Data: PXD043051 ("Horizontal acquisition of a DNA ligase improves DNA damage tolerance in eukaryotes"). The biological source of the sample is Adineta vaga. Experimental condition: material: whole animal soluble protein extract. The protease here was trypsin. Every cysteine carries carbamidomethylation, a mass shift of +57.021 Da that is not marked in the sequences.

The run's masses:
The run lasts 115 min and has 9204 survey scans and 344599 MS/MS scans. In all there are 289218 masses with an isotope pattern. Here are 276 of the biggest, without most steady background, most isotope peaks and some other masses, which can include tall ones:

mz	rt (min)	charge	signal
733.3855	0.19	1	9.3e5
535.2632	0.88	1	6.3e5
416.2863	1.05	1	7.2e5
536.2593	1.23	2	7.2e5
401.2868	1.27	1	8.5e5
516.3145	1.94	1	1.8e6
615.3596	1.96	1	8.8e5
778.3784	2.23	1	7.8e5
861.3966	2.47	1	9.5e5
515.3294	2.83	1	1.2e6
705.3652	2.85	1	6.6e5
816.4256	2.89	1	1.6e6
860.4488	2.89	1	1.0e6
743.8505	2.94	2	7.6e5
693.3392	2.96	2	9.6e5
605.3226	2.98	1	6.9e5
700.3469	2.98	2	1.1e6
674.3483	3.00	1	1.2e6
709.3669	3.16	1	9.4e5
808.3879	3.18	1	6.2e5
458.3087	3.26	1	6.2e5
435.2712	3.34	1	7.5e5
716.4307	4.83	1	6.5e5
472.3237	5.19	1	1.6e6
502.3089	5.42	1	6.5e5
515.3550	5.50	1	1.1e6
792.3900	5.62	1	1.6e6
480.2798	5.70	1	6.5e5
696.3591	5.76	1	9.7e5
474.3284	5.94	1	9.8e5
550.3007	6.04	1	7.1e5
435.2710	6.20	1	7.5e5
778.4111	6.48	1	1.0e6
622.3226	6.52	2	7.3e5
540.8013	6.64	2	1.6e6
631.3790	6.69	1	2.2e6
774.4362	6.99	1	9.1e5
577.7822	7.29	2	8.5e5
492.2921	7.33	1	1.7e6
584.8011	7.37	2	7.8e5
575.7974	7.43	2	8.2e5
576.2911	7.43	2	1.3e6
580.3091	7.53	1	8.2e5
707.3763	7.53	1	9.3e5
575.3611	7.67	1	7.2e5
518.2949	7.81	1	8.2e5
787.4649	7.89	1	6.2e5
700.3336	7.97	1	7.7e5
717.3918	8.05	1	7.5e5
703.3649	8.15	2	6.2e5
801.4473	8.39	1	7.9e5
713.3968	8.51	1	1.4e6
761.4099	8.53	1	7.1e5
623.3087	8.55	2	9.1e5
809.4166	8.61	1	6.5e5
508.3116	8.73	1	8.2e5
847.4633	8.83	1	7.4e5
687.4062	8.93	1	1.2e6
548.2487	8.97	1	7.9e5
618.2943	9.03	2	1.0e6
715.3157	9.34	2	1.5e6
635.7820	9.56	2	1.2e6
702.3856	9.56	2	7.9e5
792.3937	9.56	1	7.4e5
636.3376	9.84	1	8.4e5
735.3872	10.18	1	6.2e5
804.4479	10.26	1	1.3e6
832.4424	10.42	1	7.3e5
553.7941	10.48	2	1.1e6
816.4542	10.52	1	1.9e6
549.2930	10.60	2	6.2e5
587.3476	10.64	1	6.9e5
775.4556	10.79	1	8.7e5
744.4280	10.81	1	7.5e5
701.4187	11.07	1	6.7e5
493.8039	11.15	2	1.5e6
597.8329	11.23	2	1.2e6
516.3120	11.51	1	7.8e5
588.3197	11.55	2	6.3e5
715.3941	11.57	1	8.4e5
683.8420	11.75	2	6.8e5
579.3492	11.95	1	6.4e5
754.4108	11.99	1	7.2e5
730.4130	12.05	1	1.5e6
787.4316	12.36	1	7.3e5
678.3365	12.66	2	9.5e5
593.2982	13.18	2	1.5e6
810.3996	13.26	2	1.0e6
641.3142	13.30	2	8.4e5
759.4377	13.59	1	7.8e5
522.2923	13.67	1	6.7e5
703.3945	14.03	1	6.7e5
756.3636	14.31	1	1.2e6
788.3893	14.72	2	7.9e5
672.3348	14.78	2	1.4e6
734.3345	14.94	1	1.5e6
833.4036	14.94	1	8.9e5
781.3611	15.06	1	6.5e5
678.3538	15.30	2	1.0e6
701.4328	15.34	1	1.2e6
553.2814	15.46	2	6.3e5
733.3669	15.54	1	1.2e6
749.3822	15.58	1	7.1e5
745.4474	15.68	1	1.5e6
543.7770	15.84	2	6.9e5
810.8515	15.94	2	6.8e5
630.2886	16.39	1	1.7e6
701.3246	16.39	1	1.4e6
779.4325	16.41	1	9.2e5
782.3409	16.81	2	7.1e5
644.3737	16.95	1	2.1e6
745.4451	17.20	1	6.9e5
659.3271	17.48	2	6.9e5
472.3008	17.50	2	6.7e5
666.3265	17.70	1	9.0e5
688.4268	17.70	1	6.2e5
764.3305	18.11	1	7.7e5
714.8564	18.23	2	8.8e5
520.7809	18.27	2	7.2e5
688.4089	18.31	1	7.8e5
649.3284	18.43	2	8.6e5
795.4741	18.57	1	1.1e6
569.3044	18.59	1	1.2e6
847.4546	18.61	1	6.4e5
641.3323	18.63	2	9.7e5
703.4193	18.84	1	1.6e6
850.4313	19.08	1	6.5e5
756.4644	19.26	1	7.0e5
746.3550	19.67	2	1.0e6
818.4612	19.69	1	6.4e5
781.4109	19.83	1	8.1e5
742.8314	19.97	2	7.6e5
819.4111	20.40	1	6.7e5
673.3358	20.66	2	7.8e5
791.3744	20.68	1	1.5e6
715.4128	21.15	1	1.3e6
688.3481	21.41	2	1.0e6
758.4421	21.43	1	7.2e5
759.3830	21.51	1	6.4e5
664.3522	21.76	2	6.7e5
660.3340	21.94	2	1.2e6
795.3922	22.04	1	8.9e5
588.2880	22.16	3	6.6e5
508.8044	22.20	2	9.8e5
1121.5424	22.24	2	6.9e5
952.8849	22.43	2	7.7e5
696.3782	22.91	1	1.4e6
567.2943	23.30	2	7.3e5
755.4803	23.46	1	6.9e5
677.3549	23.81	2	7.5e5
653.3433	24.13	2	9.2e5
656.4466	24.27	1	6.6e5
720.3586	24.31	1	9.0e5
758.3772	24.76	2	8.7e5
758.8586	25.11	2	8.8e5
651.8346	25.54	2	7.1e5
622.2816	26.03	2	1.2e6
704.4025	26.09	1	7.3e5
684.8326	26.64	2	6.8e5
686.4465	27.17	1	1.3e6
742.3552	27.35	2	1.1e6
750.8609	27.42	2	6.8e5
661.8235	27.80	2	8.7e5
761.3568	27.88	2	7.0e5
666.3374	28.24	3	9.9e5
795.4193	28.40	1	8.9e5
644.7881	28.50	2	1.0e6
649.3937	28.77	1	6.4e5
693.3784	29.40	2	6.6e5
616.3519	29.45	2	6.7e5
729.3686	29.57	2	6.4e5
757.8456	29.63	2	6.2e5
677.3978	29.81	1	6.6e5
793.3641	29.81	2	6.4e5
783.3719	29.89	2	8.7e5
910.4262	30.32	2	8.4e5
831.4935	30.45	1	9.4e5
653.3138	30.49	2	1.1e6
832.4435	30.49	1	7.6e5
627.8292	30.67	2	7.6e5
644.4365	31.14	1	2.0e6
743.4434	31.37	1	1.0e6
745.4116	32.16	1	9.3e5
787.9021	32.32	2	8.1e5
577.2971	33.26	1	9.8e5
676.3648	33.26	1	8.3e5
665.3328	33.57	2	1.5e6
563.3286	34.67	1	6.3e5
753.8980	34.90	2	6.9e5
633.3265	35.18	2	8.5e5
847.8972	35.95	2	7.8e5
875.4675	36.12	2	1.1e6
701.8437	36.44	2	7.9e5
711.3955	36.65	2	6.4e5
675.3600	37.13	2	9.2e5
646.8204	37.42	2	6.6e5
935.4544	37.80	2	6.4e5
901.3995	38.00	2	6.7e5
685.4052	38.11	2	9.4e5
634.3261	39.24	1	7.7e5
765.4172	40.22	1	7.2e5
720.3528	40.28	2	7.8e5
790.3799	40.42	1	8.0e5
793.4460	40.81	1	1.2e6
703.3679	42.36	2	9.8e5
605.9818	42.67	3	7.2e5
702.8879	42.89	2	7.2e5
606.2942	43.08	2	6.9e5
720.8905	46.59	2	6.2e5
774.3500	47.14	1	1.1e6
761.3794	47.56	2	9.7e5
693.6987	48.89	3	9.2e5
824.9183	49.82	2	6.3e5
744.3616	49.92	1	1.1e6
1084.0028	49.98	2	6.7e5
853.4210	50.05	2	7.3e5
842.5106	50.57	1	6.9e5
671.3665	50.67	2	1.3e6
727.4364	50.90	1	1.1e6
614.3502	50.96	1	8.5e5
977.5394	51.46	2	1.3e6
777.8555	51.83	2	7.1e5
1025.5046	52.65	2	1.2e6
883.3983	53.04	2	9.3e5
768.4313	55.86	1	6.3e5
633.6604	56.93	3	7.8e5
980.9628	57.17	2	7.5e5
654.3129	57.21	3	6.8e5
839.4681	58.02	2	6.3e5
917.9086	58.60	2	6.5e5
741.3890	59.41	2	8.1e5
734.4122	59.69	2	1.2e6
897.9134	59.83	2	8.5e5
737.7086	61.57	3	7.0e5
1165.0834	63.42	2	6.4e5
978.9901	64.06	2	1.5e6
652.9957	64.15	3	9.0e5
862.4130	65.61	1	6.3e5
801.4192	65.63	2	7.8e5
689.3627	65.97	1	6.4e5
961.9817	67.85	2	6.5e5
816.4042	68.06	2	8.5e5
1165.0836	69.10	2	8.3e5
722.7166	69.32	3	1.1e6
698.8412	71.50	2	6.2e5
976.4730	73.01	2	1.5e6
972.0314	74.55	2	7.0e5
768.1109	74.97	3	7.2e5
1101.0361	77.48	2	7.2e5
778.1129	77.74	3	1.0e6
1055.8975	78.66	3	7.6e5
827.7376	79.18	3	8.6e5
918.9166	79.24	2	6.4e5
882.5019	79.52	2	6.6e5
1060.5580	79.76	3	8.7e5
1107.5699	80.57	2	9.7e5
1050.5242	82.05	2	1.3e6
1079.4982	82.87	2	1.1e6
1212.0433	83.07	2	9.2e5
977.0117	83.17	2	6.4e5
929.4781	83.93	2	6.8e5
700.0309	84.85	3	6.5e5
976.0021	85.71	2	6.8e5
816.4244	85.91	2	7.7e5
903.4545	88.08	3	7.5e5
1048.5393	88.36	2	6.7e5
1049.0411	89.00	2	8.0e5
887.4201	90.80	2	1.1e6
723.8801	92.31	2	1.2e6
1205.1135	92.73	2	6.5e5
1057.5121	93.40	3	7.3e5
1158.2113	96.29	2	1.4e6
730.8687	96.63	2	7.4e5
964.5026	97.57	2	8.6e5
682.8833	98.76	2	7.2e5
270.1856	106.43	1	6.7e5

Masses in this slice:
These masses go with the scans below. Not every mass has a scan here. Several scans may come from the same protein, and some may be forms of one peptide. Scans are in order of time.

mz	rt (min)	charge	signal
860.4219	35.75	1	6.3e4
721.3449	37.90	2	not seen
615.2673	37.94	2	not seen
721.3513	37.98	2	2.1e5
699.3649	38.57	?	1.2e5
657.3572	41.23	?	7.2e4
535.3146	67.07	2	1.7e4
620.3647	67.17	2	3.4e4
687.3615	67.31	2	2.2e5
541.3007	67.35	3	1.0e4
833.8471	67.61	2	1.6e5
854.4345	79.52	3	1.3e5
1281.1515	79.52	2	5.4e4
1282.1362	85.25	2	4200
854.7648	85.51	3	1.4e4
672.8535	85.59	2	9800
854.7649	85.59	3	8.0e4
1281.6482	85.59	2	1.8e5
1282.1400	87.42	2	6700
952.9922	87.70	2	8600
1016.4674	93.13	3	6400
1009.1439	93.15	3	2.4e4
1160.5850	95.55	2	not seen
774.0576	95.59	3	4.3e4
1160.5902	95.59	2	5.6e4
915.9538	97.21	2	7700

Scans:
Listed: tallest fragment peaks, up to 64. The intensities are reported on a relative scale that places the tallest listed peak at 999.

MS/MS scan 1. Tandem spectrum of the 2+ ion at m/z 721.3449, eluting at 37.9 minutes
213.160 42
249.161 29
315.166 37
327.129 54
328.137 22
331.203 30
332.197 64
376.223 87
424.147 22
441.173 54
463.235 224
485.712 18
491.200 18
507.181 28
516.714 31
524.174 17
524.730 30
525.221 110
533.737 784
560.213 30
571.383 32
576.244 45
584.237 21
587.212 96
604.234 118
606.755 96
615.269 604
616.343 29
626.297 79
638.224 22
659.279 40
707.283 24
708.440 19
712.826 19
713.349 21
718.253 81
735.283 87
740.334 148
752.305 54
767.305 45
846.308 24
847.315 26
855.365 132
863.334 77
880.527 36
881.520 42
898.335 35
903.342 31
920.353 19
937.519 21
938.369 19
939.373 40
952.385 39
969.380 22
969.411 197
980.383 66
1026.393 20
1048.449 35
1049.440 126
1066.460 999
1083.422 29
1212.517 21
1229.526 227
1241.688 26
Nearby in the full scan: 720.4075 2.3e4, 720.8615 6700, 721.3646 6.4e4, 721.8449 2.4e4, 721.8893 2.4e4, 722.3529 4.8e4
Fragment assignments: 332.20 [y3]; 463.24 [y4]; 626.30 [y5]; 740.33 [y6]; 855.37 [y7]; 969.41 [y8]; 1066.46 [y9]; 533.74 [y9^2]; 1229.53 [y10]; 615.27 [y10^2]; 213.16 [b2]; 376.22 [b3]; 315.17 [y3-17]; 952.39 [y8-17]; 1048.45 [y9-18]; 1049.44 [y9-17]; 524.73 [y9-18^2]; 525.22 [y9-17^2]; 1212.52 [y10-17]; 606.76 [y10-17^2]; 712.83 [prec-17^2]; 327.13 [int(PND)]; 441.17 [int(PNDN)]; 507.18 [int(NDNY)]; 604.23 [int(PNDNY)]
ID: VLYPNDNYMQGK
Match confidence: 99%
Also possible: none close
Protein: Alpha-1,4 glucan phosphorylase (EDS130_LOCUS19911, A0A814AX13, Adineta ricciae)

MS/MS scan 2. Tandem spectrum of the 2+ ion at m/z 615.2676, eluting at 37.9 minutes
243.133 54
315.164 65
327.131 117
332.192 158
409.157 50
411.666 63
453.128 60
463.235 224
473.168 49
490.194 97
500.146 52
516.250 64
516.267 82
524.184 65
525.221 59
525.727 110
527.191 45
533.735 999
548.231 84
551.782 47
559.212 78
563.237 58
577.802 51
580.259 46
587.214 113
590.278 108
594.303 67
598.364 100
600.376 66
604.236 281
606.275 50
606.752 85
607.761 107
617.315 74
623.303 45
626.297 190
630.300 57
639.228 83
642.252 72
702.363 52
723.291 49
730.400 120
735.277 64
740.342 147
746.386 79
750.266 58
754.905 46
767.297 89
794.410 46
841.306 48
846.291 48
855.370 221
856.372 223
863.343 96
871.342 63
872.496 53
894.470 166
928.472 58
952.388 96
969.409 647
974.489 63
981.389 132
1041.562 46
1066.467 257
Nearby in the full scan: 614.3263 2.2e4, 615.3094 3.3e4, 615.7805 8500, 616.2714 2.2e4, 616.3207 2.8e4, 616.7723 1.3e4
Against scan 1, the neutral mass is about 212.15 Da lighter. Shared peaks include scan 1's y3, y4, y5, y6, y7, y8, y9 and y9^2.
Fragment assignments: 332.19 [y3]; 463.24 [y4]; 626.30 [y5]; 740.34 [y6]; 855.37 [y7]; 969.41 [y8]; 1066.47 [y9]; 533.74 [y9^2]; 490.19 [b4]; 604.24 [b5]; 767.30 [b6]; 315.16 [y3-17]; 952.39 [y8-17]; 525.22 [y9-17^2]; 473.17 [b4-17]; 587.21 [b5-17]; 750.27 [b6-17]; 606.75 [prec-17^2]; 327.13 [int(PND)]; 409.16 [int(NYM)]; 524.18 [int(DNYM)]; 735.28 [int(PNDNYM)]; 856.37 [y7 M+1]
ID: YPNDNYMQGK
Match confidence: 99%
Also possible: none close
Protein: Alpha-1,4 glucan phosphorylase (EDS130_LOCUS19911, A0A814AX13, Adineta ricciae)

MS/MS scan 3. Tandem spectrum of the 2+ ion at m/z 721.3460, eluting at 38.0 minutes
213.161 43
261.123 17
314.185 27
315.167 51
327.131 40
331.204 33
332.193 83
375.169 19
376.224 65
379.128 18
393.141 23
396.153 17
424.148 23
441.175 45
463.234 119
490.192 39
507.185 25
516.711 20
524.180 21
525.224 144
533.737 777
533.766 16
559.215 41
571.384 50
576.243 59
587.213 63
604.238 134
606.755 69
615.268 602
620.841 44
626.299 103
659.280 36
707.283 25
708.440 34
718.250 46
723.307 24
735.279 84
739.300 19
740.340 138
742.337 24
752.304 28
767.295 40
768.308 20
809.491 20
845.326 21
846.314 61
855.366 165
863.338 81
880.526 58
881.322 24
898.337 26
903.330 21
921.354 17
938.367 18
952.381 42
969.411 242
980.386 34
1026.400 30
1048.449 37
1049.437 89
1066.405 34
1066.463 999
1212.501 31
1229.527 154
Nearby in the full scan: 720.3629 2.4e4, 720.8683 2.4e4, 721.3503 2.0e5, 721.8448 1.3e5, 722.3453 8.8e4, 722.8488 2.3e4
Same precursor as scan 1 and at about the same time. Shared peaks include that scan's y5, y6, y7, y8, y9, y9^2, y10 and y10^2.
Fragment assignments: 332.19 [y3]; 463.23 [y4]; 626.30 [y5]; 740.34 [y6]; 855.37 [y7]; 969.41 [y8]; 1066.46 [y9]; 533.74 [y9^2]; 1229.53 [y10]; 615.27 [y10^2]; 213.16 [b2]; 376.22 [b3]; 314.19 [y3-18]; 315.17 [y3-17]; 952.38 [y8-17]; 1048.45 [y9-18]; 1049.44 [y9-17]; 525.22 [y9-17^2]; 1212.50 [y10-17]; 606.76 [y10-17^2]; 261.12 [int(YP)]; 327.13 [int(PND)]; 375.17 [int(YPN)]; 393.14 [int(DNY)]; 441.18 [int(PNDN)]; 490.19 [int(YPND)]; 507.19 [int(NDNY)]; 524.18 [int(DNYM)]; 604.24 [int(PNDNY)]; 735.28 [int(PNDNYM)]
ID: VLYPNDNYMQGK
Match confidence: 99%
Also possible: none close
Protein: Alpha-1,4 glucan phosphorylase (EDS130_LOCUS19911, A0A814AX13, Adineta ricciae)

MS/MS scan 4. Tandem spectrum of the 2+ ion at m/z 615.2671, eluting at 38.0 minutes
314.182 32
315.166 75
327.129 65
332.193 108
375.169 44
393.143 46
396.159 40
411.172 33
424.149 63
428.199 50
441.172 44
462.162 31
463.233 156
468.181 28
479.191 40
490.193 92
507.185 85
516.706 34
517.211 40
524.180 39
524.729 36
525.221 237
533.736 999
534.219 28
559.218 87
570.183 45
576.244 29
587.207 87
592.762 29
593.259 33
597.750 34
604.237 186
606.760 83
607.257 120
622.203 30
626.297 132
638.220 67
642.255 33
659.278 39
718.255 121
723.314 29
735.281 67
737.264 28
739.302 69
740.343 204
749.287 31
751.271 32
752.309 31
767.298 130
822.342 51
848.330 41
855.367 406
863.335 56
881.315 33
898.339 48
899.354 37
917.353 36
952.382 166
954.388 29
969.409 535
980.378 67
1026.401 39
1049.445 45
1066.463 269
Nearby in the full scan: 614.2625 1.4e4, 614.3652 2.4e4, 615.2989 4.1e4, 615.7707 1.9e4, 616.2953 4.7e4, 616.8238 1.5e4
Same precursor as scan 2 and at about the same time. Recurring here: that scan's y3, y4, y5, y6, y7, y8, y9 and y9^2.
Fragment assignments: 332.19 [y3]; 463.23 [y4]; 626.30 [y5]; 740.34 [y6]; 855.37 [y7]; 969.41 [y8]; 1066.46 [y9]; 533.74 [y9^2]; 375.17 [b3]; 490.19 [b4]; 604.24 [b5]; 767.30 [b6]; 898.34 [b7]; 1026.40 [b8]; 314.18 [y3-18]; 315.17 [y3-17]; 723.31 [y6-17]; 952.38 [y8-17]; 1049.45 [y9-17]; 524.73 [y9-18^2]; 525.22 [y9-17^2]; 587.21 [b5-17]; 749.29 [b6-18]; 881.32 [b7-17]; 576.24 [a5]; 739.30 [a6]; 606.76 [prec-17^2]; 327.13 [int(PND)]; 393.14 [int(DNY)]; 441.17 [int(PNDN)]; 507.19 [int(NDNY)]; 524.18 [int(DNYM)]; 735.28 [int(PNDNYM)]; 607.26 [prec-17^2 M+1]
ID: YPNDNYMQGK
Match confidence: 99%
Also possible: none close
Protein: Alpha-1,4 glucan phosphorylase (EDS130_LOCUS19911, A0A814AX13, Adineta ricciae)

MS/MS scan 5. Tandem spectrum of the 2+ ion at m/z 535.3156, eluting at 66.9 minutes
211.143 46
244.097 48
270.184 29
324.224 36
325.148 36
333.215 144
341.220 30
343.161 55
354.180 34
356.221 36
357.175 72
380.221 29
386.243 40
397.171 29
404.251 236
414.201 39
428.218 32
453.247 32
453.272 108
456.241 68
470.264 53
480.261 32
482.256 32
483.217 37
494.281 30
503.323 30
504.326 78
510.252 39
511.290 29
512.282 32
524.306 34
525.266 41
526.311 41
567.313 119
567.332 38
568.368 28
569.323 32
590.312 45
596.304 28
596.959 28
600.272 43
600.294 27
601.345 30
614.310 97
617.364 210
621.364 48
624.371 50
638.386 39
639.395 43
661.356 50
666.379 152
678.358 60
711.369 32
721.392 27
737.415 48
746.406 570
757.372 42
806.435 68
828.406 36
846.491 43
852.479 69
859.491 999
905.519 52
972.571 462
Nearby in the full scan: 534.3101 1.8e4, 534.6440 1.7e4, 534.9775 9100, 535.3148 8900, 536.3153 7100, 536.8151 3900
Fragment assignments: 333.22 [y3]; 404.25 [y4]; 503.32 [y5]; 617.36 [y6]; 746.41 [y7]; 859.49 [y8]; 972.57 [y9]; 211.14 [b2]; 324.22 [b3]; 453.27 [b4]; 567.31 [b5]; 666.38 [b6]; 737.42 [b7]; 386.24 [y4-18]; 806.44 [b8-18]; 905.52 [b9-18]; 638.39 [a6]; 526.31 [prec-18^2]; 343.16 [int(ENV)]; 356.22 [int(LLE)]; 357.18 [int(LEN)]; 414.20 [int(ENVA)]; 470.26 [int(LLEN)]
ID: PLLENVASVK
Match confidence: 99%
Also possible: none close
Protein: Alpha-1,4 glucan phosphorylase (EDS130_LOCUS19911, A0A814AX13, Adineta ricciae)

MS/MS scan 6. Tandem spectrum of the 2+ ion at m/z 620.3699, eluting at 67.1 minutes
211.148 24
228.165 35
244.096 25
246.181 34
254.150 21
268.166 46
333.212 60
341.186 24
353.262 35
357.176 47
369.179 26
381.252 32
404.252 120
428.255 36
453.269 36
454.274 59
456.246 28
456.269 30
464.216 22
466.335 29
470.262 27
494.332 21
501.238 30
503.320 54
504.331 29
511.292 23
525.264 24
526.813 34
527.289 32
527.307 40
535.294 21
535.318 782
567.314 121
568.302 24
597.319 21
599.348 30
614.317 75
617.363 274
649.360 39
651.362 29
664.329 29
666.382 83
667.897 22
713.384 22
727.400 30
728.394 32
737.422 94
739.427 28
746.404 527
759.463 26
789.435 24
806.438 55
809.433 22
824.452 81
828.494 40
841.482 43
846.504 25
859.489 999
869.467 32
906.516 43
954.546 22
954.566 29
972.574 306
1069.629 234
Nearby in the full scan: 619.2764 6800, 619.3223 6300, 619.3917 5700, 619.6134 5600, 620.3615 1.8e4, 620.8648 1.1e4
Compared with scan 5, the neutral mass is about 170.11 Da heavier. Shared peaks include that scan's y3, y4, y5, y6, y7, y8 and y9. Moved by the same mass: that scan's b2 to 381.25 (b4 here), b3 to 494.33 (b5 here), b5 to 737.42 (b7 here).
Fragment assignments: 246.18 [y2]; 333.21 [y3]; 404.25 [y4]; 503.32 [y5]; 617.36 [y6]; 746.40 [y7]; 859.49 [y8]; 972.57 [y9]; 1069.63 [y10]; 535.32 [y10^2]; 268.17 [b3]; 381.25 [b4]; 494.33 [b5]; 737.42 [b7]; 599.35 [y6-18]; 728.39 [y7-18]; 841.48 [y8-18]; 954.57 [y9-18]; 357.18 [int(LEN)]; 453.27 [int(PLLE)]; 456.25 [int(LENV)]; 470.26 [int(LLEN)]; 567.31 [int(PLLEN)]; 666.38 [int(PLLENV)]
ID: GLPLLENVASVK
Match confidence: 99%
Also possible: none close
Protein: Alpha-1,4 glucan phosphorylase (EDS130_LOCUS19911, A0A814AX13, Adineta ricciae)

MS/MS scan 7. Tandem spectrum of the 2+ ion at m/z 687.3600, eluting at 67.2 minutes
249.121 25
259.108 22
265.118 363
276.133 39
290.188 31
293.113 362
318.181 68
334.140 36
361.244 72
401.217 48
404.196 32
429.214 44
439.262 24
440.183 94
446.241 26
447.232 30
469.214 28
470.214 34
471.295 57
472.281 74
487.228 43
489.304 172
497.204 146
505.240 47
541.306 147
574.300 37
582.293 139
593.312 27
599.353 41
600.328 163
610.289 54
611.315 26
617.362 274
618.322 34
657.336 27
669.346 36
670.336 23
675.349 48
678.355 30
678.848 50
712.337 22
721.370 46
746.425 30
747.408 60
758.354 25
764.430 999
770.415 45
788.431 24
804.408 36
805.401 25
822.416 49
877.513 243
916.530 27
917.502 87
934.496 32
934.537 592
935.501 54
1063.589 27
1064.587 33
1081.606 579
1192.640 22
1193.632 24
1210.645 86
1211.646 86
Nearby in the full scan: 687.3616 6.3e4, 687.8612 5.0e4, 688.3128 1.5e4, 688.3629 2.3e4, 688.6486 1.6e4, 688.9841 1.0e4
Fragment assignments: 361.24 [y3]; 489.30 [y4]; 617.36 [y5]; 764.43 [y6]; 877.51 [y7]; 439.26 [y7^2]; 934.54 [y8]; 1081.61 [y9]; 541.31 [y9^2]; 1210.65 [y10]; 293.11 [b2]; 440.18 [b3]; 497.20 [b4]; 610.29 [b5]; 471.30 [y4-18]; 472.28 [y4-17]; 599.35 [y5-18]; 746.43 [y6-18]; 747.41 [y6-17]; 916.53 [y8-18]; 917.50 [y8-17]; 1063.59 [y9-18]; 1064.59 [y9-17]; 1192.64 [y10-18]; 265.12 [a2]; 582.29 [a5]; 678.36 [prec-18^2]; 678.85 [prec-17^2]; 276.13 [int(FQ)]; 318.18 [int(FGI)]; 334.14 [int(EFG)]; 404.20 [int(FQQ)]; 446.24 [int(GIFQ)]; 505.24 [int(FQQT)]; 1211.65 [y10 M+1]
ID: YEFGIFQQTIK
Match confidence: 99%
Also possible: none close
Protein: Alpha-1,4 glucan phosphorylase (EDS130_LOCUS19911, A0A814AX13, Adineta ricciae)

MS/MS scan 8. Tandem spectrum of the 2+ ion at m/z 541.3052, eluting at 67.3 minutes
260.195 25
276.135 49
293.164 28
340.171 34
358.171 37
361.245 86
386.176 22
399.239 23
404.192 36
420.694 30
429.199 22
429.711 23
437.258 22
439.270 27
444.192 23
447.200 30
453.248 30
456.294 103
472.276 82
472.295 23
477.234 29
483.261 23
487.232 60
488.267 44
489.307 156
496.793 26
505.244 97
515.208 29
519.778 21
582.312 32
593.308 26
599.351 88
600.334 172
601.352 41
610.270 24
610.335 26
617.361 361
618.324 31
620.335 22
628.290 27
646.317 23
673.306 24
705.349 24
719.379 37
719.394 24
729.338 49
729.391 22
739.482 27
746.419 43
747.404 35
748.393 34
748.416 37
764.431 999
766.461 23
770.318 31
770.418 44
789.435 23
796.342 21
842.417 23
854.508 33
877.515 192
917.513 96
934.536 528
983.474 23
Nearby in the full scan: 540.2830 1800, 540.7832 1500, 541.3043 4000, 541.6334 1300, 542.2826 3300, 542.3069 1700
Relative to scan 7, this peptide measures about 292.11 Da lighter. The peaks in common include scan 7's y3, y4, y5, y6, y7 and y8.
Fragment assignments: 260.20 [y2]; 361.25 [y3]; 489.31 [y4]; 617.36 [y5]; 764.43 [y6]; 877.52 [y7]; 934.54 [y8]; 593.31 [b5]; 472.28 [y4-17]; 599.35 [y5-18]; 600.33 [y5-17]; 746.42 [y6-18]; 747.40 [y6-17]; 917.51 [y8-17]; 276.14 [int(FQ)]; 358.17 [int(QQT)]; 404.19 [int(FQQ)]; 505.24 [int(FQQT)]
ID: FGIFQQTIK
Match confidence: 99%
Also possible: none close
Protein: Alpha-1,4 glucan phosphorylase (EDS130_LOCUS19911, A0A814AX13, Adineta ricciae)

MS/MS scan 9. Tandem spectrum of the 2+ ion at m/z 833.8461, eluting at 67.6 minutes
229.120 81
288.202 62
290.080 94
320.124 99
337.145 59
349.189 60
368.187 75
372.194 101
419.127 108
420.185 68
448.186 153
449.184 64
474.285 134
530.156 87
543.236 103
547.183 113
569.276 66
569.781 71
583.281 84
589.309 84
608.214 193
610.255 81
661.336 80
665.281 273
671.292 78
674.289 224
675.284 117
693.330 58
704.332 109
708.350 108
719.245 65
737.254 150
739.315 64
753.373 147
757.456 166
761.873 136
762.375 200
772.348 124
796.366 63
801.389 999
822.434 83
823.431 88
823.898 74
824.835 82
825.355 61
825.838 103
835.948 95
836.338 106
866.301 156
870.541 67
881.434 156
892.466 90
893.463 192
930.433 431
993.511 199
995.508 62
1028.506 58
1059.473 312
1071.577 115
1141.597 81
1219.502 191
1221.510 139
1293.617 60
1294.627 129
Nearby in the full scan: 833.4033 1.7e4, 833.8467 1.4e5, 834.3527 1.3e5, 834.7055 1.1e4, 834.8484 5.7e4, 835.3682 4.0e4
Fragment assignments: 288.20 [y2]; 474.29 [y3]; 589.31 [y4]; 704.33 [y5]; 801.39 [y6]; 930.43 [y7]; 1059.47 [y8]; 1219.50 [y9]; 610.26 [y9^2]; 674.29 [y10^2]; 320.12 [b3]; 448.19 [b4]; 608.21 [b5]; 737.25 [b6]; 866.30 [b7]; 665.28 [y10-18^2]; 739.32 [y11-17^2]; 719.25 [b6-18]; 420.19 [a4]; 824.84 [prec-18^2]; 290.08 [int(CE)]; 419.13 [int(CEE)]; 547.18 [int(QCEE)]
ID: DGFQCEEPDDWLR
Match confidence: 99%
Also possible: none close
Protein: Alpha-1,4 glucan phosphorylase (EDS130_LOCUS19911, A0A814AX13, Adineta ricciae)

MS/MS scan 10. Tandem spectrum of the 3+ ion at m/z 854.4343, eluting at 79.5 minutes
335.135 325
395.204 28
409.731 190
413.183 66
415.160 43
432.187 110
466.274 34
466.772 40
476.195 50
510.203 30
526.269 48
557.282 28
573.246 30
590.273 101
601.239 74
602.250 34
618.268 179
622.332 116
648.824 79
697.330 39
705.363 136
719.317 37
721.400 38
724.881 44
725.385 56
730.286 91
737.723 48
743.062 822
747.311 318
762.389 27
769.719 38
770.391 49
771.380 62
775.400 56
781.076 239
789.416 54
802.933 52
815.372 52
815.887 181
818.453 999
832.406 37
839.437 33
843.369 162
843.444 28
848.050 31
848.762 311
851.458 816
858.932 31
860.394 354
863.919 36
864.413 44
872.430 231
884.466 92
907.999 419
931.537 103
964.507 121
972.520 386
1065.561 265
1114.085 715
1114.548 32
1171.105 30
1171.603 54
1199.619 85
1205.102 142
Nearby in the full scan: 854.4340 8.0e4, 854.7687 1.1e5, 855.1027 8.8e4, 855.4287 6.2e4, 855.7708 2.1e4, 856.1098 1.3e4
Fragment assignments: 395.20 [y3]; 622.33 [y5]; 721.40 [y6]; 818.45 [y7]; 409.73 [y7^2]; 931.54 [y8]; 466.27 [y8^2]; 724.88 [y12^2]; 802.93 [y13^2]; 851.46 [y14^2]; 908.00 [y15^2]; 972.52 [y16^2]; 1065.56 [y17^2]; 1114.09 [y18^2]; 743.06 [y18^3]; 1171.11 [y19^2]; 781.08 [y19^3]; 1199.62 [y20^2]; 335.14 [b3]; 432.19 [b4]; 618.27 [b5]; 747.31 [b6]; 860.39 [b7]; 557.28 [b9^2]; 815.89 [b13^2]; 872.43 [b14^2]; 415.16 [b4-17]; 601.24 [b5-17]; 730.29 [b6-17]; 843.37 [b7-17]; 863.92 [b14-17^2]; 590.27 [a5]; 719.32 [a6]; 848.76 [prec-17^3]; 413.18 [int(PWE)]; 526.27 [int(PWEI)]; 771.38 [int(PRPEYQ)]; 466.77 [y8^2 M+1]; 725.39 [y12^2 M+1]; 864.41 [b14-17^2 M+1]; 1171.60 [y19^2 M+1]
ID: YGNPWEIPRPEYQIPVNLYGR
Match confidence: 99%
Also possible: none close
Protein: Alpha-1,4 glucan phosphorylase (EDS130_LOCUS19911, A0A814AX13, Adineta ricciae)

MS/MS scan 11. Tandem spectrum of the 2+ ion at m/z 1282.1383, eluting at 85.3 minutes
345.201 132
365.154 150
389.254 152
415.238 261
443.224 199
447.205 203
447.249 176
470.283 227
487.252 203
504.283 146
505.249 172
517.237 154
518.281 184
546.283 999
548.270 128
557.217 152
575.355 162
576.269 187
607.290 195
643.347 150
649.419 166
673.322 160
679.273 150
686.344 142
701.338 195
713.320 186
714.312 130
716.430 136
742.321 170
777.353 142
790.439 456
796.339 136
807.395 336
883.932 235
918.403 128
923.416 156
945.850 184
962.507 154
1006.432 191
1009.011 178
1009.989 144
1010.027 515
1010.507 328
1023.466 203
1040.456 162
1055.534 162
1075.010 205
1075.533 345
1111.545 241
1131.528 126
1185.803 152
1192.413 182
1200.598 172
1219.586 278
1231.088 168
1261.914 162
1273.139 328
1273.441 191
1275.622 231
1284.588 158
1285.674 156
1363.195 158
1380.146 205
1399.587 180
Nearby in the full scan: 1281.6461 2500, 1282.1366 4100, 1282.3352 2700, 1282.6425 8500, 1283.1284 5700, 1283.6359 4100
Fragment assignments: 389.25 [y3]; 504.28 [y4]; 415.24 [b4]; 546.28 [b5]; 643.35 [b6]; 487.25 [y4-17]; 1200.60 [b11-18]; 1273.14 [prec-18^2]
ID: VIMAMPYDTPVPGFNNNVVN[+0.9840]TLR
Match confidence: 50%
Also possible: none close
Protein: Alpha-1,4 glucan phosphorylase (EDS130_LOCUS19911, A0A814AX13, Adineta ricciae), if the peptide is right

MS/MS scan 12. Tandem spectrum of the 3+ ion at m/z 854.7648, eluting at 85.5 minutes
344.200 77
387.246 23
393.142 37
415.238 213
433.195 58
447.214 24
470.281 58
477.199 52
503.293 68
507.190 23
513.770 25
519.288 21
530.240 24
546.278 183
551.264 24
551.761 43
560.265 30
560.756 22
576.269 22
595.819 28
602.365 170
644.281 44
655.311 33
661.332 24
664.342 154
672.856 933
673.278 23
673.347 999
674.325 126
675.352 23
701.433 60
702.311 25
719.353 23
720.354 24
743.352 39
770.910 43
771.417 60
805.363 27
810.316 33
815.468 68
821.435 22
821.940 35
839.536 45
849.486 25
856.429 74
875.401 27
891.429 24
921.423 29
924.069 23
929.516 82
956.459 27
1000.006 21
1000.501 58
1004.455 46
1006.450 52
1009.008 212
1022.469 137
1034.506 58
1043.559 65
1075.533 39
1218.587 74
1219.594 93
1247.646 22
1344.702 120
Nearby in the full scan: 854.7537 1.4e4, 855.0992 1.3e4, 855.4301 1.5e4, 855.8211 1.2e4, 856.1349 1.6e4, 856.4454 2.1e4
Fragment assignments: 503.29 [y4]; 602.37 [y5]; 701.43 [y6]; 815.47 [y7]; 929.52 [y8]; 1043.56 [y9]; 595.82 [y10^2]; 1247.65 [y11]; 1344.70 [y12]; 672.86 [y12^2]; 770.91 [y14^2]; 821.44 [y15^2]; 1009.01 [y18^2]; 344.20 [b3]; 415.24 [b4]; 546.28 [b5]; 921.42 [b8]; 1022.47 [b9]; 1218.59 [b11]; 513.77 [y9-17^2]; 664.34 [y12-17^2]; 1000.01 [y18-18^2]; 1000.50 [y18-17^2]; 1004.46 [b9-18]; 477.20 [int(PYDT)]; 507.19 [int(MPYD)]; 530.24 [int(PGFNN)]; 644.28 [int(PGFNNN)]; 771.42 [y14^2 M+1]; 821.94 [y15^2 M+1]; 1219.59 [b11 M+1]
ID: VIMAMPYDTPVPGFNNNVVNTLR
Match confidence: 99%
Also possible: none close
Protein: Alpha-1,4 glucan phosphorylase (EDS130_LOCUS19911, A0A814AX13, Adineta ricciae)

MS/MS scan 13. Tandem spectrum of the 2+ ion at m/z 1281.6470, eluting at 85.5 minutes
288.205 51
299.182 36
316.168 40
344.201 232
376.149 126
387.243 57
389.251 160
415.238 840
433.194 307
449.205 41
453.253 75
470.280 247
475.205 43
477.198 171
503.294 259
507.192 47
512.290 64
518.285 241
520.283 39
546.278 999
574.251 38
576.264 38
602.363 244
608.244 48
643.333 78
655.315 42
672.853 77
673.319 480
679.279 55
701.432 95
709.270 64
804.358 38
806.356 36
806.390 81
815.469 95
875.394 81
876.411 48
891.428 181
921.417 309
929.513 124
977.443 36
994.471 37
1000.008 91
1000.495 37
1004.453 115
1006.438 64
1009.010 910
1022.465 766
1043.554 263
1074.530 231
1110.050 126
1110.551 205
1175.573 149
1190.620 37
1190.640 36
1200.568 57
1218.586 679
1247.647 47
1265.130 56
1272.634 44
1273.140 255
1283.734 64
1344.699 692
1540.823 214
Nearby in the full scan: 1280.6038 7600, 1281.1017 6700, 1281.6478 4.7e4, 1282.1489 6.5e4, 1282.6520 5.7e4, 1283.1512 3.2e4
The same neutral mass as scan 12, in a different charge state and at about the same time. The peaks in common include that scan's y6, y7, y8, y9, y11, y12, y12^2 and y18^2.
Fragment assignments: 288.21 [y2]; 389.25 [y3]; 503.29 [y4]; 602.36 [y5]; 701.43 [y6]; 815.47 [y7]; 929.51 [y8]; 1043.55 [y9]; 1190.62 [y10]; 1247.65 [y11]; 1344.70 [y12]; 672.85 [y12^2]; 1540.82 [y14]; 1009.01 [y18^2]; 1074.53 [y19^2]; 1110.05 [y20^2]; 1175.57 [y21^2]; 344.20 [b3]; 415.24 [b4]; 546.28 [b5]; 643.33 [b6]; 806.39 [b7]; 921.42 [b8]; 1022.47 [b9]; 1218.59 [b11]; 1000.01 [y18-18^2]; 1000.50 [y18-17^2]; 1004.45 [b9-18]; 1200.57 [b11-18]; 387.24 [a4]; 518.29 [a5]; 994.47 [a9]; 1272.63 [prec-18^2]; 1273.14 [prec-17^2]; 316.17 [int(IMA)]; 376.15 [int(PYD)]; 477.20 [int(PYDT)]; 507.19 [int(MPYD)]; 574.25 [int(PYDTP)]; 673.32 [int(PYDTPV)]; 1110.55 [y20^2 M+1]
ID: VIMAMPYDTPVPGFNNNVVNTLR
Match confidence: 99%
Also possible: none close
Protein: Alpha-1,4 glucan phosphorylase (EDS130_LOCUS19911, A0A814AX13, Adineta ricciae)

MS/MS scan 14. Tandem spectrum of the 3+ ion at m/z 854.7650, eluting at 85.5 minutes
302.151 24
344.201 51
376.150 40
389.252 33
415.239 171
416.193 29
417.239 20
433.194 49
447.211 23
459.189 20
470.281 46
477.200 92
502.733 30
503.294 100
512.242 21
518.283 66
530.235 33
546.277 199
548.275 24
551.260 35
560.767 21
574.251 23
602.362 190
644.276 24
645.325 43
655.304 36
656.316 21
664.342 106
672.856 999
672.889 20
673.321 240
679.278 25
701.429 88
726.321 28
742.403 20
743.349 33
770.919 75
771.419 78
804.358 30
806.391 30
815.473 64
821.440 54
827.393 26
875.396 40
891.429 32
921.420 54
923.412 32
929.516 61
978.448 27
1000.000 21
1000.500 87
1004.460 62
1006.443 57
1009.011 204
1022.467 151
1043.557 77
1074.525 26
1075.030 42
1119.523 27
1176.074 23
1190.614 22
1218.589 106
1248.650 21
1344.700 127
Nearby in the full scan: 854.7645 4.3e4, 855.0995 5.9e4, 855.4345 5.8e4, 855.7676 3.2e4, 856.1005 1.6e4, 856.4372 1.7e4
The same precursor as scan 12 and at about the same time. The peaks in common include scan 12's y7, y8, y9, y12, y12^2, y14^2, y15^2 and y18^2.
Fragment assignments: 389.25 [y3]; 503.29 [y4]; 602.36 [y5]; 701.43 [y6]; 815.47 [y7]; 929.52 [y8]; 1043.56 [y9]; 1344.70 [y12]; 672.86 [y12^2]; 770.92 [y14^2]; 821.44 [y15^2]; 1009.01 [y18^2]; 1074.53 [y19^2]; 344.20 [b3]; 415.24 [b4]; 546.28 [b5]; 806.39 [b7]; 921.42 [b8]; 1022.47 [b9]; 1119.52 [b10]; 1218.59 [b11]; 664.34 [y12-17^2]; 1000.00 [y18-18^2]; 1000.50 [y18-17^2]; 1004.46 [b9-18]; 518.28 [a5]; 302.15 [int(PGF)]; 376.15 [int(PYD)]; 416.19 [int(PGFN)]; 447.21 [int(IMAM)]; 477.20 [int(PYDT)]; 530.24 [int(PGFNN)]; 574.25 [int(PYDTP)]; 644.28 [int(PGFNNN)]; 673.32 [int(PYDTPV)]; 771.42 [y14^2 M+1]; 1075.03 [y19^2 M+1]
ID: VIMAMPYDTPVPGFNNNVVNTLR
Match confidence: 99%
Also possible: none close
Protein: Alpha-1,4 glucan phosphorylase (EDS130_LOCUS19911, A0A814AX13, Adineta ricciae)

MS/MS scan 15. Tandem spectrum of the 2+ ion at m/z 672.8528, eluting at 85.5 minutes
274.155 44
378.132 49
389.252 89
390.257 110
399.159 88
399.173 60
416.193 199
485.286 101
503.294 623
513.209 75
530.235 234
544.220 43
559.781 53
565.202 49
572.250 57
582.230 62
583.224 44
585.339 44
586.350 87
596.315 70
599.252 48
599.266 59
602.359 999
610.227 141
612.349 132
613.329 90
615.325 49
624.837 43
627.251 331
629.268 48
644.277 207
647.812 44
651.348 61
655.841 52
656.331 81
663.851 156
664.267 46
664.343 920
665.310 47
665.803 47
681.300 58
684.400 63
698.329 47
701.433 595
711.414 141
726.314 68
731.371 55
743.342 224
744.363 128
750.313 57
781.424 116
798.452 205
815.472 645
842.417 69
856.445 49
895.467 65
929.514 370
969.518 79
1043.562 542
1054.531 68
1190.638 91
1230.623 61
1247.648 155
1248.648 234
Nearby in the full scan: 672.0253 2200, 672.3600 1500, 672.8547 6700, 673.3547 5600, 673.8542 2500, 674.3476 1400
Compared with scan 12, this peptide measures about 1217.58 Da lighter. Recurring here: scan 12's y4, y5, y6, y7, y8, y9 and y11.
Fragment assignments: 389.25 [y3]; 503.29 [y4]; 602.36 [y5]; 701.43 [y6]; 815.47 [y7]; 929.51 [y8]; 1043.56 [y9]; 1190.64 [y10]; 1247.65 [y11]; 416.19 [b4]; 530.24 [b5]; 644.28 [b6]; 743.34 [b7]; 842.42 [b8]; 485.29 [y4-18]; 585.34 [y5-17]; 684.40 [y6-17]; 798.45 [y7-17]; 1230.62 [y11-17]; 615.33 [y11-18^2]; 399.17 [b4-17]; 513.21 [b5-17]; 627.25 [b6-17]; 726.31 [b7-17]; 274.16 [a3]; 663.85 [prec-18^2]; 664.34 [prec-17^2]; 1248.65 [y11 M+1]
ID: PGFNNNVVNTLR
Match confidence: 99%
Also possible: none close
Protein: Alpha-1,4 glucan phosphorylase (EDS130_LOCUS19911, A0A814AX13, Adineta ricciae)

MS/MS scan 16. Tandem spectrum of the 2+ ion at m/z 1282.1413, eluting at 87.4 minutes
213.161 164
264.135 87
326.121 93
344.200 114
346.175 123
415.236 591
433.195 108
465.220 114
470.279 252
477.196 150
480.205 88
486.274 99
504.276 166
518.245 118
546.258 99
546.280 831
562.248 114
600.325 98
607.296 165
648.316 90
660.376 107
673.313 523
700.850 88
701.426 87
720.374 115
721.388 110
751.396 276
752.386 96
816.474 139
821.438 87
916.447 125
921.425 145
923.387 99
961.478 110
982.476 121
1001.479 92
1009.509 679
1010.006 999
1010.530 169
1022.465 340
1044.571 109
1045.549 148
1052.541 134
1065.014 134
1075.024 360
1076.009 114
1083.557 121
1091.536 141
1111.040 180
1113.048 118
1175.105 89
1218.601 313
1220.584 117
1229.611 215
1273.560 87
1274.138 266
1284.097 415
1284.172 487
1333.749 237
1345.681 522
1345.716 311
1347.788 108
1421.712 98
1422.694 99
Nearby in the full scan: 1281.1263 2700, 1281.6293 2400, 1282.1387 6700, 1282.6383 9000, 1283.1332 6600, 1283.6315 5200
Fragment assignments: 504.28 [y4]; 1345.68 [y12]; 1009.51 [y18^2]; 1075.02 [y19^2]; 213.16 [b2]; 344.20 [b3]; 415.24 [b4]; 546.28 [b5]; 921.43 [b8]; 1022.47 [b9]; 1218.60 [b11]; 486.27 [y4-18]; 477.20 [int(PYDT)]; 1010.01 [y18^2 M+1]
ID: VIMAMPYDTPVPGFNNNVVN[+0.9840]TLR
Match confidence: 40%
Also possible: VIMAMPYDTPVPGFNNN[+0.9840]VVNTLR, 25%; VIMAMPYDTPVPGFNN[+0.9840]NVVNTLR, 10%; VIMAMPYDTPVPGFN[+0.9840]NNVVNTLR, 10%
The peaks do not settle the modification site.
Protein: Alpha-1,4 glucan phosphorylase (EDS130_LOCUS19911, A0A814AX13, Adineta ricciae), if the peptide is right

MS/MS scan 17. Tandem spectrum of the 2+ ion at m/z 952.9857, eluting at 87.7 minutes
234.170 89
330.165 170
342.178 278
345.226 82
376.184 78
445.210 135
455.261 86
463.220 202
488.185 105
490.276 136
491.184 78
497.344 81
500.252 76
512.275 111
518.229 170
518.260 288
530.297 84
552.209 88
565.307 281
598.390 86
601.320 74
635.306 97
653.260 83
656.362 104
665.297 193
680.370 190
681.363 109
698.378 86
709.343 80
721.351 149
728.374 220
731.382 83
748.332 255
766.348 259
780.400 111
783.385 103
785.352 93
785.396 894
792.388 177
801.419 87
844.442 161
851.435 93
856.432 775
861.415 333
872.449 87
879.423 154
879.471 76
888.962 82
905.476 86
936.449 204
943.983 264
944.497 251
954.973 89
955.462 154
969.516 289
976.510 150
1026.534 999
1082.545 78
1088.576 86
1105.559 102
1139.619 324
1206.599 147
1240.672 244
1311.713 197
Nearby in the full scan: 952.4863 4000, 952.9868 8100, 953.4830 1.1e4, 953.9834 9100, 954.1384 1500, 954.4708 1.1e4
Fragment assignments: 345.23 [y3]; 565.31 [y5]; 728.37 [y6]; 785.40 [y7]; 856.43 [y8]; 969.52 [y9]; 1026.53 [y10]; 1139.62 [y11]; 1240.67 [y12]; 1311.71 [y13]; 656.36 [y13^2]; 376.18 [b3]; 463.22 [b4]; 665.30 [b6]; 766.35 [b7]; 879.42 [b8]; 936.45 [b9]; 490.28 [y4-18]; 445.21 [b4-18]; 748.33 [b7-18]; 861.42 [b8-18]; 851.44 [a8]; 943.98 [prec-18^2]
ID: FLDSMATLGLAGYGYGLR
Match confidence: 50%
Also possible: FLDSMATLGIAGYGYGLR, 50%
The I/L forms fit the peaks equally well.
Protein: Alpha-1,4 glucan phosphorylase (EDS130_LOCUS19911, A0A814AX13, Adineta ricciae)

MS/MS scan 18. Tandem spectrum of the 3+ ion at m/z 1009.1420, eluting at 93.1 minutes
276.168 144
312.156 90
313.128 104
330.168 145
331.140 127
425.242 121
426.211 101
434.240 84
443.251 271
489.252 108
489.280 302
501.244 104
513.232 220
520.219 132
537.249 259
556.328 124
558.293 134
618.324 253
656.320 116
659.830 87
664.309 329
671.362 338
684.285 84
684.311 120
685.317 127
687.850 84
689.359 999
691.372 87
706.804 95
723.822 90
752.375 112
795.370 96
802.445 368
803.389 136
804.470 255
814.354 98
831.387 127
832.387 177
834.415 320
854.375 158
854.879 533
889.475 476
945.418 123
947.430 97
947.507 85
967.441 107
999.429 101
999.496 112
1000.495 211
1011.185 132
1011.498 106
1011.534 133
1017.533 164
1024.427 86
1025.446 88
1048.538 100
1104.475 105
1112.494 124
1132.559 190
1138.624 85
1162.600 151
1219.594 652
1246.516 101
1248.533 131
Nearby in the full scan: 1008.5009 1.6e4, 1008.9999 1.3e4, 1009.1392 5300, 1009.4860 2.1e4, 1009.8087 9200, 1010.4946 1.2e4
Fragment assignments: 276.17 [y2]; 489.28 [y4]; 618.32 [y5]; 689.36 [y6]; 802.45 [y7]; 889.48 [y8]; 1017.53 [y9]; 537.25 [b4]; 684.31 [b5]; 831.39 [b6]; 945.42 [b7]; 1000.50 [y9-17]; 520.22 [b4-17]; 814.35 [b6-17]; 656.32 [a5]; 803.39 [a6]
ID: FNFQFFNDGDYLNAVSEQSLAENVTR
Match confidence: 90%
Also possible: none close
Protein: Alpha-1,4 glucan phosphorylase (EDS130_LOCUS19911, A0A814AX13, Adineta ricciae)
Another precursor seems to contribute: LSELLDWNTLGIYYYR/2 at m/z 1010.02, with 330.17 [b3]; 443.25 [b4]; 501.24 [y3]; 664.31 [y4]; 671.36 [b6]; 834.42 [y6]; 947.51 [y7]; 1162.60 [y9]

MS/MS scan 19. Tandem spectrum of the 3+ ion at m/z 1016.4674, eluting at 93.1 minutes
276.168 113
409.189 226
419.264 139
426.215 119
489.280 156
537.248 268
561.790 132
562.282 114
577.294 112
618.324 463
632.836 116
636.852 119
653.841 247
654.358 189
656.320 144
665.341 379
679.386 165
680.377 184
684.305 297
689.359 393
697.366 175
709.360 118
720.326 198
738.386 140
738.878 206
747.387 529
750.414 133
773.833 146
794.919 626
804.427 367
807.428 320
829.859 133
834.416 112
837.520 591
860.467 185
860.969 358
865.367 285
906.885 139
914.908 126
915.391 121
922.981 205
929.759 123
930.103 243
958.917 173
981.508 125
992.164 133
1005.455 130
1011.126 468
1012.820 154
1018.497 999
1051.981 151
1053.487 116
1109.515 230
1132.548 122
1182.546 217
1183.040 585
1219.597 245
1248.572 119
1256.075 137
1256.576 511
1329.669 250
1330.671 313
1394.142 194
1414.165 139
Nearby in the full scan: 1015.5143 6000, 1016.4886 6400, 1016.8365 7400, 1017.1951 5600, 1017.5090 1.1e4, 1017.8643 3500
Fragment assignments: 276.17 [y2]; 489.28 [y4]; 618.32 [y5]; 689.36 [y6]; 1051.98 [y19^2]; 1182.55 [y21^2]; 1256.08 [y22^2]; 409.19 [b3]; 537.25 [b4]; 1183.04 [y21^2 M+1]
ID: FNFQFFNDGDYLNAVSEQSLAENVTR with a sodium ion in place of a proton (+21.982 Da) (unlocalised)
Match confidence: 40%
Also possible: none close
Protein: Alpha-1,4 glucan phosphorylase (EDS130_LOCUS19911, A0A814AX13, Adineta ricciae), if the peptide is right

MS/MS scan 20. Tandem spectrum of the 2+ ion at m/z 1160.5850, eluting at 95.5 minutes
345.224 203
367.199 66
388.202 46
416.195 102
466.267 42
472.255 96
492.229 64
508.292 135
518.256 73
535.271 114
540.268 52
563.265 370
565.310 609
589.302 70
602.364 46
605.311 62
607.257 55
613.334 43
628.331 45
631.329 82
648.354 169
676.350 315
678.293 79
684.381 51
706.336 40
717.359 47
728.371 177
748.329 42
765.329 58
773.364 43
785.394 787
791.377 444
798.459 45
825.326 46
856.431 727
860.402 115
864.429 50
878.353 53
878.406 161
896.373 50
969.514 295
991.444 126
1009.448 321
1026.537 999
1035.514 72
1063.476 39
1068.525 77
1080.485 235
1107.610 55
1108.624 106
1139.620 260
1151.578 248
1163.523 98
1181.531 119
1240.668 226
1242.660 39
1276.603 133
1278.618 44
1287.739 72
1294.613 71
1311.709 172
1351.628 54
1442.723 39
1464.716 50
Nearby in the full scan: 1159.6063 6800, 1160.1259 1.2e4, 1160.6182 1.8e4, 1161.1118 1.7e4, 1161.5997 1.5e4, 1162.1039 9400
Fragment assignments: 345.22 [y3]; 508.29 [y4]; 565.31 [y5]; 728.37 [y6]; 785.39 [y7]; 856.43 [y8]; 969.51 [y9]; 1026.54 [y10]; 1139.62 [y11]; 1240.67 [y12]; 1311.71 [y13]; 1068.53 [y20^2]; 416.20 [b4]; 563.27 [b5]; 676.35 [b6]; 791.38 [b7]; 878.41 [b8]; 1009.45 [b9]; 1080.49 [b10]; 1181.53 [b11]; 1294.61 [b12]; 1351.63 [b13]; 1464.72 [b14]; 773.36 [b7-18]; 860.40 [b8-18]; 991.44 [b9-18]; 1163.52 [b11-18]; 1276.60 [b12-18]; 388.20 [a4]; 535.27 [a5]; 648.35 [a6]; 1151.58 [prec-18^2]; 492.23 [int(ACFL)]
ID: LAACFLDSMATLGLAGYGYGLR
Match confidence: 50%
Also possible: LAACFLDSMATLGIAGYGYGLR, 50%
The I/L forms fit the peaks equally well.
Protein: Alpha-1,4 glucan phosphorylase (EDS130_LOCUS19911, A0A814AX13, Adineta ricciae)

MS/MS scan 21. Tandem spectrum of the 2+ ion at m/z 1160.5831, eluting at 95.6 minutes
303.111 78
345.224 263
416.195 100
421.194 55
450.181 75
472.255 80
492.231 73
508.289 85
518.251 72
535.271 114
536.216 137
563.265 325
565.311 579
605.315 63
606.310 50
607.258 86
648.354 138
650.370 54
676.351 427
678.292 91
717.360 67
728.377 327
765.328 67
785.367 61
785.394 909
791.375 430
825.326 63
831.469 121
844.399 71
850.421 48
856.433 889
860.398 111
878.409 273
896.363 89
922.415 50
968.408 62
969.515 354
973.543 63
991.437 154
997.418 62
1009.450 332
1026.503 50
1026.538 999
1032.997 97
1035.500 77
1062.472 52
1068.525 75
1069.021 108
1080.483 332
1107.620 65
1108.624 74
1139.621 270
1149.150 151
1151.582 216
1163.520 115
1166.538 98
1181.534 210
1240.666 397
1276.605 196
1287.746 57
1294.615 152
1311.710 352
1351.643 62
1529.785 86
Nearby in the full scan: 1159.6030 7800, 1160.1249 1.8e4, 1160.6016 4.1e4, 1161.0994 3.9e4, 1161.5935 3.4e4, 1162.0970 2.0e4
Fragment assignments: 345.22 [y3]; 508.29 [y4]; 565.31 [y5]; 728.38 [y6]; 785.39 [y7]; 856.43 [y8]; 969.52 [y9]; 1026.54 [y10]; 1139.62 [y11]; 1240.67 [y12]; 1311.71 [y13]; 1529.79 [y15]; 1033.00 [y19^2]; 1068.53 [y20^2]; 416.20 [b4]; 563.27 [b5]; 676.35 [b6]; 791.38 [b7]; 878.41 [b8]; 1009.45 [b9]; 1080.48 [b10]; 1181.53 [b11]; 1294.62 [b12]; 1351.64 [b13]; 860.40 [b8-18]; 991.44 [b9-18]; 1062.47 [b10-18]; 1163.52 [b11-18]; 1276.61 [b12-18]; 535.27 [a5]; 648.35 [a6]; 1151.58 [prec-18^2]; 303.11 [int(AAC)]; 421.19 [int(CFL)]; 450.18 [int(AACF)]; 492.23 [int(ACFL)]; 536.22 [int(CFLD)]; 1069.02 [y20^2 M+1]
ID: LAACFLDSMATLGLAGYGYGLR
Match confidence: 50%
Also possible: LAACFLDSMATLGIAGYGYGLR, 50%
The I/L forms fit the peaks equally well.
Protein: Alpha-1,4 glucan phosphorylase (EDS130_LOCUS19911, A0A814AX13, Adineta ricciae)

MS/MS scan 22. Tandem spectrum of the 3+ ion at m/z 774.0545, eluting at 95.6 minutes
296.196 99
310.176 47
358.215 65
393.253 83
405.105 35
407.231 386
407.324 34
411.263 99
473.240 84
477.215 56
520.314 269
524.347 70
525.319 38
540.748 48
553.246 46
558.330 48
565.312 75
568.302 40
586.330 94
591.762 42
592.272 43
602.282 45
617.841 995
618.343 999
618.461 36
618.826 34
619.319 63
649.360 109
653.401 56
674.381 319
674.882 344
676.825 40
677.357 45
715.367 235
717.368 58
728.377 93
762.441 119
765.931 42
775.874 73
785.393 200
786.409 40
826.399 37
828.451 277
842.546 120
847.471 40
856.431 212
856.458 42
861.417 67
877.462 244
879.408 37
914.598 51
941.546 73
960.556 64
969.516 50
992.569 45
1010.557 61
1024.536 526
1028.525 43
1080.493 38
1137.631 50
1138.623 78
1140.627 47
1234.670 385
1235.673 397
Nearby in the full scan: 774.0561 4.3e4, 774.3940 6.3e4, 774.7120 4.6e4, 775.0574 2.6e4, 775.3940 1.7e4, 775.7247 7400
Fragment assignments: 565.31 [y5]; 728.38 [y6]; 785.39 [y7]; 856.43 [y8]; 969.52 [y9]; 1080.49 [b10]
ID: LAACFLDSMATLGLAGYGYGLR
Match confidence: 45%
Also possible: LAACFLDSMATLGIAGYGYGLR, 45%
The I/L forms fit the peaks equally well.
Protein: Alpha-1,4 glucan phosphorylase (EDS130_LOCUS19911, A0A814AX13, Adineta ricciae)

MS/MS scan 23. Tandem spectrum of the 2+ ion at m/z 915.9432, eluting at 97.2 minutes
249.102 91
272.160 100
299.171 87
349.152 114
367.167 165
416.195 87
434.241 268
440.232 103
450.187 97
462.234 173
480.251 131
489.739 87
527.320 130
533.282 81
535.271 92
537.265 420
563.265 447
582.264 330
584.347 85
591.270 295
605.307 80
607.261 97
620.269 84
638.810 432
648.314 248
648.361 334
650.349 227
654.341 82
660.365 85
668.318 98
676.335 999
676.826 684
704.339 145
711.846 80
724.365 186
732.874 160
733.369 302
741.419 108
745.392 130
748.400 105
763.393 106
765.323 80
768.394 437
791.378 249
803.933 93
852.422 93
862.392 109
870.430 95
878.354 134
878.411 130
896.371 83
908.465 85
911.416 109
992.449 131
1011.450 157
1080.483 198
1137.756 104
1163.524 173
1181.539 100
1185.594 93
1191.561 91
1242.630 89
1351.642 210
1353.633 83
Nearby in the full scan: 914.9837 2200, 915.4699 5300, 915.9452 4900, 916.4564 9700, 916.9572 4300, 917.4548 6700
Fragment assignments: 367.17 [y4]; 480.25 [y5]; 537.27 [y6]; 650.35 [y7]; 416.20 [b4]; 563.27 [b5]; 791.38 [b7]; 878.41 [b8]; 1080.48 [b10]; 1181.54 [b11]; 1351.64 [b13]; 349.15 [y4-18]; 1163.52 [b11-18]; 535.27 [a5]; 272.16 [int(TLG)]; 299.17 [int(GLAG)]
ID: LAACFLDSMATLGLAGYG
Match confidence: 50%
Also possible: LAACFLDSMATLGIAGYG, 50%
The I/L forms fit the peaks equally well.
Protein: Alpha-1,4 glucan phosphorylase (EDS130_LOCUS19911, A0A814AX13, Adineta ricciae)

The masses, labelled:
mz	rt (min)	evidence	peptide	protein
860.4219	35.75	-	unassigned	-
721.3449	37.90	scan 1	VLYPNDNYMQGK	Alpha-1,4 glucan phosphorylase (A0A814AX13)
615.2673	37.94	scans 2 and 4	YPNDNYMQGK	Alpha-1,4 glucan phosphorylase (A0A814AX13)
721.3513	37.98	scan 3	VLYPNDNYMQGK	Alpha-1,4 glucan phosphorylase (A0A814AX13)
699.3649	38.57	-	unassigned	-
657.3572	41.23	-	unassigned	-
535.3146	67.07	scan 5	PLLENVASVK	Alpha-1,4 glucan phosphorylase (A0A814AX13)
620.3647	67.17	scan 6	GLPLLENVASVK	Alpha-1,4 glucan phosphorylase (A0A814AX13)
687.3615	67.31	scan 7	YEFGIFQQTIK	Alpha-1,4 glucan phosphorylase (A0A814AX13)
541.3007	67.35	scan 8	FGIFQQTIK	Alpha-1,4 glucan phosphorylase (A0A814AX13)
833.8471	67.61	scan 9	DGFQCEEPDDWLR	Alpha-1,4 glucan phosphorylase (A0A814AX13)
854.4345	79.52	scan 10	YGNPWEIPRPEYQIPVNLYGR	Alpha-1,4 glucan phosphorylase (A0A814AX13)
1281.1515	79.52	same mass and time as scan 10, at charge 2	YGNPWEIPRPEYQIPVNLYGR	Alpha-1,4 glucan phosphorylase (A0A814AX13)
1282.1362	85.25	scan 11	VIMAMPYDTPVPGFNNNVVN[+0.9840]TLR (uncertain)	Alpha-1,4 glucan phosphorylase (A0A814AX13), if the peptide is right
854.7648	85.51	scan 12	VIMAMPYDTPVPGFNNNVVNTLR	Alpha-1,4 glucan phosphorylase (A0A814AX13)
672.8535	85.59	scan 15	PGFNNNVVNTLR	Alpha-1,4 glucan phosphorylase (A0A814AX13)
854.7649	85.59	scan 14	VIMAMPYDTPVPGFNNNVVNTLR	Alpha-1,4 glucan phosphorylase (A0A814AX13)
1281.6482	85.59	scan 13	VIMAMPYDTPVPGFNNNVVNTLR	Alpha-1,4 glucan phosphorylase (A0A814AX13)
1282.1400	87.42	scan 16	VIMAMPYDTPVPGFNNNVVN[+0.9840]TLR (only a guess)	Alpha-1,4 glucan phosphorylase (A0A814AX13), if the peptide is right
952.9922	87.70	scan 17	FLDSMATLGLAGYGYGLR (I or L uncertain)	Alpha-1,4 glucan phosphorylase (A0A814AX13)
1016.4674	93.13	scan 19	FNFQFFNDGDYLNAVSEQSLAENVTR, carrying a sodium ion in place of a proton (+21.982 Da) at an undetermined site (only a guess)	Alpha-1,4 glucan phosphorylase (A0A814AX13), if the peptide is right
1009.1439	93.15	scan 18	FNFQFFNDGDYLNAVSEQSLAENVTR	Alpha-1,4 glucan phosphorylase (A0A814AX13)
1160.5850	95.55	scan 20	LAACFLDSMATLGLAGYGYGLR (I or L uncertain)	Alpha-1,4 glucan phosphorylase (A0A814AX13)
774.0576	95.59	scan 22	LAACFLDSMATLGLAGYGYGLR (I or L uncertain)	Alpha-1,4 glucan phosphorylase (A0A814AX13)
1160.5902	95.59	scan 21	LAACFLDSMATLGLAGYGYGLR (I or L uncertain)	Alpha-1,4 glucan phosphorylase (A0A814AX13)
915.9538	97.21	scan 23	LAACFLDSMATLGLAGYG (I or L uncertain)	Alpha-1,4 glucan phosphorylase (A0A814AX13)

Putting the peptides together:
- Scans 1, 2, 3, 4, 5, 6, 7, 8, 9, 10, 12, 13, 14, 15, 17, 18, 20, 21, 22 and 23: 14 peptides of Alpha-1,4 glucan phosphorylase (EDS130_LOCUS19911, A0A814AX13, Adineta ricciae). These scans cover residues 23-34, 145-211, 226-248 and 258-295 of its 872 residues. Scans 11, 16 and 19 may belong here too.